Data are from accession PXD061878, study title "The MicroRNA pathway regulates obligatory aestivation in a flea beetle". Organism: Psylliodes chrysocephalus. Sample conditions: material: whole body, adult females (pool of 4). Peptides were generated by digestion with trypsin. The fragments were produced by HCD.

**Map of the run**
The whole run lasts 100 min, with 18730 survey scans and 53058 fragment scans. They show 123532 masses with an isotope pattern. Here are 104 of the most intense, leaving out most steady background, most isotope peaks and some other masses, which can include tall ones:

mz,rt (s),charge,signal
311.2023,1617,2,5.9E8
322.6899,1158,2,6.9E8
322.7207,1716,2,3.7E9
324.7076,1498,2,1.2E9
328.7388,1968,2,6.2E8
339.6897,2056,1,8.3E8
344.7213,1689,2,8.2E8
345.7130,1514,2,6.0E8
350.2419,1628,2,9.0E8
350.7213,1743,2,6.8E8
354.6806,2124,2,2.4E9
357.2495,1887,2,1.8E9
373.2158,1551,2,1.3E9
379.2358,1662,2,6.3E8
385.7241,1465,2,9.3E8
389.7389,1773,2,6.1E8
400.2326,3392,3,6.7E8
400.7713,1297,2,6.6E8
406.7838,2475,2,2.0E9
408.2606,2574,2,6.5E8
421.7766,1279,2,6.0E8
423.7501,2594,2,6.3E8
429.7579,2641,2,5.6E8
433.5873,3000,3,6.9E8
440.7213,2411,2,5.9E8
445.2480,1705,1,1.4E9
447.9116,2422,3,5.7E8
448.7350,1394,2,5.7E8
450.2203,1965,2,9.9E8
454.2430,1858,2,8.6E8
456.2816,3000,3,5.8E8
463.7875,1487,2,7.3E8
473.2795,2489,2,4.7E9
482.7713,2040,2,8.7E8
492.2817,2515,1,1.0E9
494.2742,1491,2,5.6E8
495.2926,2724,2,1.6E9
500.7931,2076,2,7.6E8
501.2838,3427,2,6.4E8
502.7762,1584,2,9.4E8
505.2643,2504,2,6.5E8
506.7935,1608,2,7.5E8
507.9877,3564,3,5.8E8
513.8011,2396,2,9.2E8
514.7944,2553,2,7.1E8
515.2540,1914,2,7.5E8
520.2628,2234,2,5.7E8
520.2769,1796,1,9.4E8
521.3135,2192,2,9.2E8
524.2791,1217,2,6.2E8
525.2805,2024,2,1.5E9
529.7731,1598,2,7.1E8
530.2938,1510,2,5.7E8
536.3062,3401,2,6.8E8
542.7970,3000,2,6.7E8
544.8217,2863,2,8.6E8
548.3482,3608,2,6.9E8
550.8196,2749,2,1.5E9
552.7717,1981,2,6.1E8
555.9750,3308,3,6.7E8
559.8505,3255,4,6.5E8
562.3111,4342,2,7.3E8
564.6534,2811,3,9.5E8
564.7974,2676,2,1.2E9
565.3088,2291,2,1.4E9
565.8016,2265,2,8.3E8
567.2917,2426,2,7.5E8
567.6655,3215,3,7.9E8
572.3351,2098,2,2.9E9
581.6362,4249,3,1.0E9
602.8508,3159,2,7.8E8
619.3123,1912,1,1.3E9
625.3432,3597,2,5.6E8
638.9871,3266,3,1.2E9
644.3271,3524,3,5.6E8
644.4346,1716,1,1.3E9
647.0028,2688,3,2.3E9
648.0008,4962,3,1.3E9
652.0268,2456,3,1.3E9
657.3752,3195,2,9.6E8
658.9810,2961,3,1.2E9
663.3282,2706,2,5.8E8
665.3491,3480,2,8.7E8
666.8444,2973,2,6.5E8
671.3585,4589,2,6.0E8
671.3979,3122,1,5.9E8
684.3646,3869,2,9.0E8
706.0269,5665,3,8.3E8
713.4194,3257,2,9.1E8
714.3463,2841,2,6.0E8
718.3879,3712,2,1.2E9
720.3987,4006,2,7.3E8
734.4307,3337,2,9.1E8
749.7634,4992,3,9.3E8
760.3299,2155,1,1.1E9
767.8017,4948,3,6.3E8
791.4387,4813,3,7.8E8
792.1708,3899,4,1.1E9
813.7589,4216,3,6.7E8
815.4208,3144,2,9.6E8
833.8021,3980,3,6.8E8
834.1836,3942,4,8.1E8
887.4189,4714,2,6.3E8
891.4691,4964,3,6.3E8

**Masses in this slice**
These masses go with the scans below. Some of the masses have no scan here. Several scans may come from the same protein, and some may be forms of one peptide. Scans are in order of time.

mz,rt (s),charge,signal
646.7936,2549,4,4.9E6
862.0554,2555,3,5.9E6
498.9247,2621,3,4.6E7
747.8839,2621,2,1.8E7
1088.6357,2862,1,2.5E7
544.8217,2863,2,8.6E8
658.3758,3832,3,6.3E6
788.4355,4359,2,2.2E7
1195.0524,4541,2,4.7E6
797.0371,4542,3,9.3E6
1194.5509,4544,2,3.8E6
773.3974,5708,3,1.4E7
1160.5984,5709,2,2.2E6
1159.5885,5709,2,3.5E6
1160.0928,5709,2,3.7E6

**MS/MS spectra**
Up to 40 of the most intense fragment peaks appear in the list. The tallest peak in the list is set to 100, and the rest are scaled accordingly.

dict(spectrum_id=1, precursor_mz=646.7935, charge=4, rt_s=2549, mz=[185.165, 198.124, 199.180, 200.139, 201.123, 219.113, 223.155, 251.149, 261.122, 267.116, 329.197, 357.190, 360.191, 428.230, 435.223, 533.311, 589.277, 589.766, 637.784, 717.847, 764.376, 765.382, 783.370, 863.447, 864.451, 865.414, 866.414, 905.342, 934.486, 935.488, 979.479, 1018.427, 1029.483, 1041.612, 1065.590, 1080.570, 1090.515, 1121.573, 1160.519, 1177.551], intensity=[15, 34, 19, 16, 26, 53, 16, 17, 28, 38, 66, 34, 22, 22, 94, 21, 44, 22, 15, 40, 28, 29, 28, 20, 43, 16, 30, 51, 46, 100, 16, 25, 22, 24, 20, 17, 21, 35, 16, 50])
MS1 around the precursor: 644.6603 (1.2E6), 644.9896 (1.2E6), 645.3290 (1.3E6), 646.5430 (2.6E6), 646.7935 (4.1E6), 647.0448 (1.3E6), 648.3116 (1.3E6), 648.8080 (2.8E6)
Candidates:
1) YMN(deam)GHSDVIMGSISTNDHALYEK at M+1 (confidence 60%)
From: cystathionine gamma-lyase (PSYICH_LOCUS1397, A0A9P0CIG1), if the peptide is right
Explained peaks: 905.342: b(8), 1177.551: y(10), 589.277: y(10)^2, 717.847: y(13)^2, 267.116: a(2), 783.370: y(14)^2, 1018.427: b(9), 1090.515: y(9), 1160.519: y(10)-NH3

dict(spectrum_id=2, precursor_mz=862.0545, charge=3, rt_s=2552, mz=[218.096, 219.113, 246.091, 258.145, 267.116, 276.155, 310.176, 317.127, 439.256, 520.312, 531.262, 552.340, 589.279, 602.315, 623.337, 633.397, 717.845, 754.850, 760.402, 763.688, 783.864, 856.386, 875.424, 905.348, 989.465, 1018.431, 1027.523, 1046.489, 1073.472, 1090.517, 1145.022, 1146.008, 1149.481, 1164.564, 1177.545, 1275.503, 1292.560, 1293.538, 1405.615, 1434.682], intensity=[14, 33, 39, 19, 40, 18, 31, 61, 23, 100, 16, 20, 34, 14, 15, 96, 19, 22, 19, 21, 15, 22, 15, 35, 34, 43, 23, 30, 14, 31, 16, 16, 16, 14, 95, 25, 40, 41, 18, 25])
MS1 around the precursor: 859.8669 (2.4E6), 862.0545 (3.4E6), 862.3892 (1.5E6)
Candidates:
1) YMN(deam)GHSDVIMGSISTNDHALYEK at M+1 (confidence 90%)
From: cystathionine gamma-lyase (PSYICH_LOCUS1397, A0A9P0CIG1)
Explained peaks: 1177.545: y(10), 1018.431: b(9), 1293.538: b(12), 267.116: a(2), 905.348: b(8), 989.465: y(8), 589.279: y(10)^2, 1090.517: y(9), 1434.682: y(13), 1275.503: b(12)-H2O, 763.688: y(21)^3, 258.145: y(2)-H2O, 760.402: y(6), 717.845: y(13)^2, 276.155: y(2), 1149.481: b(10), 1145.022: y(21)^2, 623.337: y(5), 875.424: y(7), 1073.472: y(9)-NH3

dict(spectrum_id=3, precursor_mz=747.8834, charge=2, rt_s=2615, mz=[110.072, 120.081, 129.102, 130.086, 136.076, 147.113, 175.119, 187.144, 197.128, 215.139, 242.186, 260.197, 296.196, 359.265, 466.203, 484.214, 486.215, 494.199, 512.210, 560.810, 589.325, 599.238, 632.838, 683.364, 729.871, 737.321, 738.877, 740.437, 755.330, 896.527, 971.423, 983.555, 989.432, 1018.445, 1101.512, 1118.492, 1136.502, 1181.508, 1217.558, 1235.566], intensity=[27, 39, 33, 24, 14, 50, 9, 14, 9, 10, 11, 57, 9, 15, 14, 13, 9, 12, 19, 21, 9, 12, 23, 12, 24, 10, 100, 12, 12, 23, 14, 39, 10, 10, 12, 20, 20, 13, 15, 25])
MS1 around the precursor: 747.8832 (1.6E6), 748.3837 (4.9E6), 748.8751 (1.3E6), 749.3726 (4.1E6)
Candidates:
1) ETSGHSGVFSFVLK (confidence 99%)
From: cystathionine gamma-lyase (PSYICH_LOCUS1397, A0A9P0CIG1)
Explained peaks: 738.877: p-H2O^2, 260.197: y(2), 147.113: y(1), 983.555: y(9), 120.081: F immonium, 129.102: y(1)-H2O, 110.072: H immonium, 1235.566: b(12), 130.086: y(1)-NH3, 896.527: y(8), 632.838: y(12)^2, 560.810: y(10)^2, 1136.502: b(11), 1118.492: b(11)-H2O, 512.210: b(5), 1217.558: b(12)-H2O, 359.265: y(3), 971.423: b(10)-H2O, 484.214: a(5), 740.437: y(6), 755.330: b(8), 683.364: y(13)^2, 599.238: b(6), 494.199: b(5)-H2O, 242.186: y(2)-H2O, 737.321: b(8)-H2O, 989.432: b(10), 589.325: y(11)^2, 486.215: b(10)-H2O^2

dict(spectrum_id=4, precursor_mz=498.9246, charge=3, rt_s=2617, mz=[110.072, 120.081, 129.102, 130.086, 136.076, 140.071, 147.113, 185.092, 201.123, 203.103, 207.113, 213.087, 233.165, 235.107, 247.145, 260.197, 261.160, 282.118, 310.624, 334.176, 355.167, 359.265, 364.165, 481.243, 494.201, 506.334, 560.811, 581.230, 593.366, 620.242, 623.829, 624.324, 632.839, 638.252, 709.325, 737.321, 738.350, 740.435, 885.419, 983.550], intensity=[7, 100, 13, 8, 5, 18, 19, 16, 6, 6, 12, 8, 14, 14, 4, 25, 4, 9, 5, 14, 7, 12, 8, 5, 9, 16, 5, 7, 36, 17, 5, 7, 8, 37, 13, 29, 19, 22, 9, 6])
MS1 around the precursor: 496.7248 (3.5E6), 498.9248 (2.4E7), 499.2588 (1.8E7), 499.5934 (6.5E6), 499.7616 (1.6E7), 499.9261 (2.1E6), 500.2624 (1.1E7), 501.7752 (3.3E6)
The same neutral mass as scan 3, in a different charge state and at about the same time. Recurring here: that scan's y(1), y(2), y(3), y(6), y(9), y(10)^2 and y(12)^2.
Candidates:
1) ETSGHSGVFSFVLK (confidence 99%)
From: cystathionine gamma-lyase (PSYICH_LOCUS1397, A0A9P0CIG1)
Explained peaks: 120.081: F immonium, 638.252: b(7)-H2O, 593.366: y(5), 737.321: b(8)-H2O, 260.197: y(2), 740.435: y(6), 147.113: y(1), 506.334: y(4), 235.107: internal FS, 334.176: internal VFS, 129.102: y(1)-H2O, 359.265: y(3), 207.113: internal FS-CO, 494.201: b(5)-H2O, 282.118: internal SGH, 632.839: y(12)^2, 130.086: y(1)-NH3, 213.087: b(2)-H2O, 581.230: b(6)-H2O, 110.072: H immonium, 624.324: y(12)-NH3^2, 203.103: a(2), 983.550: y(9), 623.829: y(12)-H2O^2, 560.811: y(10)^2, 481.243: internal VFSF, 247.145: internal VF

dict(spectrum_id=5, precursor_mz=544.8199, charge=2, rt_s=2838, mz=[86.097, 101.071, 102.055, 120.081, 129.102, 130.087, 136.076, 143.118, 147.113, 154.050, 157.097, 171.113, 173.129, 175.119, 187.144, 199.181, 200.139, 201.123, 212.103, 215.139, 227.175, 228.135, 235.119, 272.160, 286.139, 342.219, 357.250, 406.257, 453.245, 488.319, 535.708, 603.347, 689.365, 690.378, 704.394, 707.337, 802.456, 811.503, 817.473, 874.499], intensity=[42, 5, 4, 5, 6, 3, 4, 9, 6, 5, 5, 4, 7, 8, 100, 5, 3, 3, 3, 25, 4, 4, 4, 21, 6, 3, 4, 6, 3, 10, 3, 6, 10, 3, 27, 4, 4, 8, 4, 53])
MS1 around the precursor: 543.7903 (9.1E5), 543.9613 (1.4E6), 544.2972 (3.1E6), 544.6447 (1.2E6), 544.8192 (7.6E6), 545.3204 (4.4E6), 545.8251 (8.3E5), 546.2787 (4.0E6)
Candidates:
1) TLGITDSLIR (confidence 99%)
From: cystathionine gamma-lyase (PSYICH_LOCUS1397, A0A9P0CIG1)
Explained peaks: 187.144: a(2), 874.499: y(8), 86.097: L/I immonium, 704.394: y(6), 215.139: b(2), 272.160: b(3), 488.319: y(4), 143.118: internal LG-CO, 175.119: y(1), 173.129: internal SL-CO, 603.347: y(5), 199.181: internal LI-CO, 171.113: internal LG, 817.473: y(7), 227.175: internal LI, 201.123: internal SL

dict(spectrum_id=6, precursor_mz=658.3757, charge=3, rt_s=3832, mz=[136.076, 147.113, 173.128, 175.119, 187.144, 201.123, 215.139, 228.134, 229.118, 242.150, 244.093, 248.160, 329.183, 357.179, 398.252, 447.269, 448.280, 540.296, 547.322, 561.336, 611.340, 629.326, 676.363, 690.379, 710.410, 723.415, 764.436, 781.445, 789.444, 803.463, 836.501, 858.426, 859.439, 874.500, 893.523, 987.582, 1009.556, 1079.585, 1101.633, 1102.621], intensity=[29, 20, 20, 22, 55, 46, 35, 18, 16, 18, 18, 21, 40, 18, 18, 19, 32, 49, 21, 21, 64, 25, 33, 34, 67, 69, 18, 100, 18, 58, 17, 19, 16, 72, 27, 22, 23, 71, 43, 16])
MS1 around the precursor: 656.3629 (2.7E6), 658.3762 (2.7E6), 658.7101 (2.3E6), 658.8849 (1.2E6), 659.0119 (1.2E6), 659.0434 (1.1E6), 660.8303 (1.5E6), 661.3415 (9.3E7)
Candidates:
1) LQRPLDLGADLAVYSLTK (confidence 99%)
From: cystathionine gamma-lyase (PSYICH_LOCUS1397, A0A9P0CIG1)
Explained peaks: 781.445: y(7), 1079.585: b(10), 723.415: b(6), 710.410: y(6), 611.340: y(5), 187.144: internal LT-CO, 540.296: b(10)^2, 201.123: internal SL, 215.139: internal LT, 448.280: y(4), 136.076: Y immonium, 893.523: b(8), 1009.556: y(9), 248.160: y(2), 173.128: internal SL-CO, 147.113: y(1), 447.269: b(8)^2, 398.252: b(3), 242.150: b(2), 244.093: internal GAD, 357.179: internal DLGA, 836.501: b(7), 229.118: internal LD

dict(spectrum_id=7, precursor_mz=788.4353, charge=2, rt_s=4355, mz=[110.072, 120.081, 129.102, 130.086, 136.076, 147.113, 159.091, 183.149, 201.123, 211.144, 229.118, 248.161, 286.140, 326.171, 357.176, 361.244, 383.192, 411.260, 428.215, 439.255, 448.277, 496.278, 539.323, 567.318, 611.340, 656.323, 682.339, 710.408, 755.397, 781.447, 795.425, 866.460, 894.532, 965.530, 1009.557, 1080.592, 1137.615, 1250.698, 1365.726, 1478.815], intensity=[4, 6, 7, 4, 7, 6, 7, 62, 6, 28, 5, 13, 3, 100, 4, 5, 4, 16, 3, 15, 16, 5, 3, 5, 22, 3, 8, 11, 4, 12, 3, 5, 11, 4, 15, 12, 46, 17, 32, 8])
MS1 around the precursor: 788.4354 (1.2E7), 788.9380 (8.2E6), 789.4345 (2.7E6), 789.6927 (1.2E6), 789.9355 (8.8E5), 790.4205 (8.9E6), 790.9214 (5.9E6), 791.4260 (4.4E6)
Compared with scan 6, this peptide measures about 397.25 Da lighter. Recurring here: scan 6's y(1), y(2), y(4), y(5), y(6), y(7) and y(9). Moved by the same mass: that scan's b(6) to 326.171 (b(3) here), b(7) to 439.255 (b(4) here), b(8) to 496.278 (b(5) here), b(10) to 682.339 (b(7) here).
Candidates:
1) PLDLGADLAVYSLTK (confidence 99%)
From: cystathionine gamma-lyase (PSYICH_LOCUS1397, A0A9P0CIG1)
Explained peaks: 326.171: b(3), 183.149: a(2), 1137.615: y(11), 1365.726: y(13), 211.144: b(2), 611.340: y(5), 1250.698: y(12), 411.260: a(4), 448.277: y(4), 439.255: b(4), 1009.557: y(9), 248.161: y(2), 781.447: y(7), 1080.592: y(10), 710.408: y(6), 894.532: y(8), 682.339: b(7), 1478.815: y(14), 136.076: Y immonium, 129.102: y(1)-H2O, 147.113: y(1), 201.123: internal SL, 567.318: b(6), 496.278: b(5), 361.244: y(3), 229.118: internal LD, 866.460: b(9), 965.530: b(10), 357.176: internal DLGA, 130.086: y(1)-NH3, 286.140: internal DLG, 795.425: b(8), 539.323: a(6)

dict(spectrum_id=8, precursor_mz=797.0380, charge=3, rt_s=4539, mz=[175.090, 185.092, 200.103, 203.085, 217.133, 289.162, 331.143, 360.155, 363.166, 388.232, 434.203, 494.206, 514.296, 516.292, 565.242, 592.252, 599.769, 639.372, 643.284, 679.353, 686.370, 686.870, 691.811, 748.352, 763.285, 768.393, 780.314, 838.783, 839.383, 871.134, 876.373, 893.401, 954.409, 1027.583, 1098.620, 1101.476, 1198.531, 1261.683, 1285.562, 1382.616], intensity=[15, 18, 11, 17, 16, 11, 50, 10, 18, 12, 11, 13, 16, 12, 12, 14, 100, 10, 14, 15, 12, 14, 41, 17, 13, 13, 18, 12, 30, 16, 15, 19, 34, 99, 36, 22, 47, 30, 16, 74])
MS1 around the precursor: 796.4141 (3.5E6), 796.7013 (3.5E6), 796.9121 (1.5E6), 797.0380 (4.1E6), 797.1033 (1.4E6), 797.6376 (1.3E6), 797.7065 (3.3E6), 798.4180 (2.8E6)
Candidates:
1) FMQNAMGIIPSPFDC(cam)YQVNR at M+1 (confidence 99%)
From: cystathionine gamma-lyase (PSYICH_LOCUS1397, A0A9P0CIG1)
Explained peaks: 599.769: y(9)^2, 1382.616: y(11), 1198.531: y(9), 691.811: y(11)^2, 954.409: y(7), 839.383: y(6), 1101.476: y(8), 893.401: b(8), 780.314: b(7), 185.092: internal PS, 203.085: internal AM, 748.352: y(12)^2, 1285.562: y(10), 876.373: b(8)-NH3, 175.090: internal AM-CO, 679.353: y(5), 643.284: y(10)^2, 592.252: b(5), 763.285: b(7)-NH3, 388.232: y(3), 516.292: y(4), 289.162: y(2), 360.155: internal PFD

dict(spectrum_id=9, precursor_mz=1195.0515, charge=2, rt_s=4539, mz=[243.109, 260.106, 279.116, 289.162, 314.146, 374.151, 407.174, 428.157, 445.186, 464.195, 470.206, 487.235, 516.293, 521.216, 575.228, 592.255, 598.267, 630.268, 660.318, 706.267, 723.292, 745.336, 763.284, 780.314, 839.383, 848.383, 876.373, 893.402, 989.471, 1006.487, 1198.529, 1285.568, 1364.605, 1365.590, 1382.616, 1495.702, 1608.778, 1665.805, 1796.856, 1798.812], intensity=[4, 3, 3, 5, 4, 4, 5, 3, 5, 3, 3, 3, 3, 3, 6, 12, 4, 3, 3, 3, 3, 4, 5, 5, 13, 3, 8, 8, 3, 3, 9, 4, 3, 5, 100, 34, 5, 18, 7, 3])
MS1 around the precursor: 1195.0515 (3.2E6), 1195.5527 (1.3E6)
Candidates:
1) FMQNAMGIIPSPFDC(cam)YQVNR at M+1 (confidence 99%)
From: cystathionine gamma-lyase (PSYICH_LOCUS1397, A0A9P0CIG1)
Explained peaks: 1382.616: y(11), 1495.702: y(12), 1665.805: y(14), 839.383: y(6), 592.255: b(5), 1198.529: y(9), 893.402: b(8), 876.373: b(8)-NH3, 1796.856: y(15), 575.228: b(5)-NH3, 763.284: b(7)-NH3, 407.174: b(3), 1608.778: y(13), 445.186: internal MQNA, 289.162: y(2), 1365.590: y(11)-NH3, 780.314: b(7), 1285.568: y(10), 243.109: internal QN, 314.146: internal QNA, 374.151: internal MQN, 723.292: b(6), 706.267: b(6)-NH3, 1006.487: b(9), 521.216: b(4), 516.293: y(4), 260.106: internal MQ, 1364.605: y(11)-H2O, 279.116: b(2)

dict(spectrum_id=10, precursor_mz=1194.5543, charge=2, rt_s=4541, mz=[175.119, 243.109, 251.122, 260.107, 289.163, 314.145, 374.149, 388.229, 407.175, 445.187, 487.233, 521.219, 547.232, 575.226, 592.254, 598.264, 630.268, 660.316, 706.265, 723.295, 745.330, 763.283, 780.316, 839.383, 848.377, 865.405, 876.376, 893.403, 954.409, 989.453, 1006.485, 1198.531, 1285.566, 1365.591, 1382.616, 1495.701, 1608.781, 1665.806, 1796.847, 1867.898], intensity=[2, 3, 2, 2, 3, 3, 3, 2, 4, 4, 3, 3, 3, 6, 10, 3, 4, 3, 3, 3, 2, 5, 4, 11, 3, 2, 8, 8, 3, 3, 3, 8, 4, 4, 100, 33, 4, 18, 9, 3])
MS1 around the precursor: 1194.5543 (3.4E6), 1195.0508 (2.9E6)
Candidates:
1) FMQNAMGIIPSPFDC(cam)YQVNR (confidence 99%)
From: cystathionine gamma-lyase (PSYICH_LOCUS1397, A0A9P0CIG1)
Explained peaks: 1382.616: y(11), 1495.701: y(12), 1665.806: y(14), 839.383: y(6), 592.254: b(5), 1796.847: y(15), 893.403: b(8), 1198.531: y(9), 876.376: b(8)-NH3, 575.226: b(5)-NH3, 763.283: b(7)-NH3, 1365.591: y(11)-NH3, 445.187: internal MQNA, 1285.566: y(10), 1608.781: y(13), 407.175: b(3), 780.316: b(7), 314.145: internal QNA, 289.163: y(2), 374.149: internal MQN, 723.295: b(6), 1006.485: b(9), 521.219: b(4), 243.109: internal QN, 954.409: y(7), 1867.898: y(16), 706.265: b(6)-NH3, 989.453: b(9)-NH3, 175.119: y(1), 251.122: a(2), 260.107: internal MQ, 865.405: a(8), 388.229: y(3)

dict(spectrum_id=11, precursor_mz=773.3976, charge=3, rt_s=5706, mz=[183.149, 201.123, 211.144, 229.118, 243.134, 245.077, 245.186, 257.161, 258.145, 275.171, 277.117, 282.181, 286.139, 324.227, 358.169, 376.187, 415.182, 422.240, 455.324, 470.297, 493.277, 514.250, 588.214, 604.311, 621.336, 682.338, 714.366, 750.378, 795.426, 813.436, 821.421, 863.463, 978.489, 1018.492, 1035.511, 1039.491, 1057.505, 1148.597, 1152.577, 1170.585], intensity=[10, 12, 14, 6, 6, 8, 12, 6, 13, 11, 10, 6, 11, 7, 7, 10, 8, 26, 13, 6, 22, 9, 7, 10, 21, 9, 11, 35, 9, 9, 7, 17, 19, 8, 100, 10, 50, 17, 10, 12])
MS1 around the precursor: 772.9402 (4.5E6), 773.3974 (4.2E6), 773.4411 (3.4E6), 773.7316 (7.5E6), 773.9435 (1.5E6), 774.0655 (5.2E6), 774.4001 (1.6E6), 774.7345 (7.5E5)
Candidates:
1) LSVGLEDVEDLIGDLEQAFQK (confidence 99%)
From: cystathionine gamma-lyase (PSYICH_LOCUS1397, A0A9P0CIG1)
Explained peaks: 1035.511: y(9), 1057.505: b(10), 750.378: y(6), 422.240: y(3), 493.277: y(4), 621.336: y(5), 978.489: y(8), 1148.597: y(10), 863.463: y(7), 258.145: y(2)-NH3, 1170.585: b(11), 201.123: b(2), 275.171: y(2), 714.366: b(7), 286.139: internal IGD, 604.311: y(5)-NH3, 1152.577: b(11)-H2O, 1039.491: b(10)-H2O, 813.436: b(8), 795.426: b(8)-H2O, 1018.492: y(9)-NH3, 415.182: internal GLED, 245.077: internal ED, 470.297: b(5), 257.161: y(2)-H2O, 229.118: internal VE, 282.181: b(3)-H2O, 243.134: internal LE

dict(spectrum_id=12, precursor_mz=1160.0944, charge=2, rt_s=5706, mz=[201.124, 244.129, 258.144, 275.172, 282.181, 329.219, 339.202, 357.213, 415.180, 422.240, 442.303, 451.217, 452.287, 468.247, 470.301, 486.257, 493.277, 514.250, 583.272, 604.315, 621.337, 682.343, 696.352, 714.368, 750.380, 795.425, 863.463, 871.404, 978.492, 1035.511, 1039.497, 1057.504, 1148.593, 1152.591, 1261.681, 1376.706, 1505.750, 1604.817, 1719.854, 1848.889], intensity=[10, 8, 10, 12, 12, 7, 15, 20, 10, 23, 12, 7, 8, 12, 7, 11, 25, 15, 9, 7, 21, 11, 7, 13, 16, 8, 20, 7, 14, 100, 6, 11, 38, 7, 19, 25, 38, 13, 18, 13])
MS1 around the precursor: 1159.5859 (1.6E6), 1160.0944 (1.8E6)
Candidates:
1) LSVGLEDVEDLIGDLEQAFQK at M+1 (confidence 99%)
From: cystathionine gamma-lyase (PSYICH_LOCUS1397, A0A9P0CIG1)
Explained peaks: 1035.511: y(9), 1505.750: y(13), 1148.593: y(10), 493.277: y(4), 1376.706: y(12), 422.240: y(3), 621.337: y(5), 357.213: b(4), 863.463: y(7), 1261.681: y(11), 1719.854: y(15), 750.380: y(6), 339.202: b(4)-H2O, 978.492: y(8), 714.368: b(7), 1848.889: y(16), 1604.817: y(14), 442.303: a(5), 275.172: y(2), 282.181: b(3)-H2O, 1057.504: b(10), 415.180: internal GLED, 258.144: y(2)-NH3, 201.124: b(2), 452.287: b(5)-H2O, 795.425: b(8)-H2O, 244.129: internal SVG, 696.352: b(7)-H2O, 470.301: b(5), 604.315: y(5)-NH3, 329.219: a(4), 1039.497: b(10)-H2O

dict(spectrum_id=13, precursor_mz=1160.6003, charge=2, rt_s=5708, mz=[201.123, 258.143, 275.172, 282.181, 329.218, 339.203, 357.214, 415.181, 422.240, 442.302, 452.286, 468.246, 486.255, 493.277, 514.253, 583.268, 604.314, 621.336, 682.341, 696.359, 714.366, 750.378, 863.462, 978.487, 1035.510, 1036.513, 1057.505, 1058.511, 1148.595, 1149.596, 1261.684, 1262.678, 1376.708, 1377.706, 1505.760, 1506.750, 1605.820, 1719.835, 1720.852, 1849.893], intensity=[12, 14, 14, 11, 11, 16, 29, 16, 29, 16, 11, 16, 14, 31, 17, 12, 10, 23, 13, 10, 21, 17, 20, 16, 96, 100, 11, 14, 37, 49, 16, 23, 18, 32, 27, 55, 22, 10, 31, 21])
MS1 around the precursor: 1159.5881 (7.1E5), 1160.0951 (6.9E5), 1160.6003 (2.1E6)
Candidates:
1) LSVGLEDVEDLIGDLEQAFQK at M+2 (confidence 99%)
From: cystathionine gamma-lyase (PSYICH_LOCUS1397, A0A9P0CIG1)
Explained peaks: 1036.513: y(9) iso1, 1035.510: y(9), 1149.596: y(10) iso1, 1148.595: y(10), 1377.706: y(12) iso1, 1720.852: y(15) iso1, 493.277: y(4), 422.240: y(3), 357.214: b(4), 1505.760: y(13), 1262.678: y(11) iso1, 621.336: y(5), 714.366: b(7), 863.462: y(7), 1376.708: y(12), 750.378: y(6), 339.203: b(4)-H2O, 415.181: internal GLED, 1261.684: y(11), 978.487: y(8), 275.172: y(2), 258.143: y(2)-NH3, 1058.511: b(10) iso1, 201.123: b(2), 1057.505: b(10), 452.286: b(5)-H2O, 329.218: a(4), 282.181: b(3)-H2O, 604.314: y(5)-NH3, 1719.835: y(15), 696.359: b(7)-H2O

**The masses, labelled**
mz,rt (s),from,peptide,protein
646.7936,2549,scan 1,YMN(deam)GHSDVIMGSISTNDHALYEK at M+1 (uncertain),"cystathionine gamma-lyase (A0A9P0CIG1), if the peptide is right"
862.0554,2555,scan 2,YMN(deam)GHSDVIMGSISTNDHALYEK at M+1,cystathionine gamma-lyase (A0A9P0CIG1)
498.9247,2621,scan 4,ETSGHSGVFSFVLK,cystathionine gamma-lyase (A0A9P0CIG1)
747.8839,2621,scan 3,ETSGHSGVFSFVLK,cystathionine gamma-lyase (A0A9P0CIG1)
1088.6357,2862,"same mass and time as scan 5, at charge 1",TLGITDSLIR,cystathionine gamma-lyase (A0A9P0CIG1)
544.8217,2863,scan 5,TLGITDSLIR,cystathionine gamma-lyase (A0A9P0CIG1)
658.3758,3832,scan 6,LQRPLDLGADLAVYSLTK,cystathionine gamma-lyase (A0A9P0CIG1)
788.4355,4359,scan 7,PLDLGADLAVYSLTK,cystathionine gamma-lyase (A0A9P0CIG1)
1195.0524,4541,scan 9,FMQNAMGIIPSPFDC(cam)YQVNR at M+1,cystathionine gamma-lyase (A0A9P0CIG1)
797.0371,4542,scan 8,FMQNAMGIIPSPFDC(cam)YQVNR at M+1,cystathionine gamma-lyase (A0A9P0CIG1)
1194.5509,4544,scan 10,FMQNAMGIIPSPFDC(cam)YQVNR,cystathionine gamma-lyase (A0A9P0CIG1)
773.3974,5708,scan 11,LSVGLEDVEDLIGDLEQAFQK,cystathionine gamma-lyase (A0A9P0CIG1)
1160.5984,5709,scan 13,LSVGLEDVEDLIGDLEQAFQK at M+2,cystathionine gamma-lyase (A0A9P0CIG1)
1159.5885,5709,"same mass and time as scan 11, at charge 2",LSVGLEDVEDLIGDLEQAFQK,cystathionine gamma-lyase (A0A9P0CIG1)
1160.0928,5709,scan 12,LSVGLEDVEDLIGDLEQAFQK at M+1,cystathionine gamma-lyase (A0A9P0CIG1)

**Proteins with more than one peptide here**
- Scans 2, 3, 4, 5, 6, 7, 8, 9, 10, 11, 12 and 13: 7 peptides of cystathionine gamma-lyase (PSYICH_LOCUS1397, A0A9P0CIG1). These scans cover residues 198-238, 241-260, 309-322 and 369-399 of its 401 residues. Scan 1 may belong here too.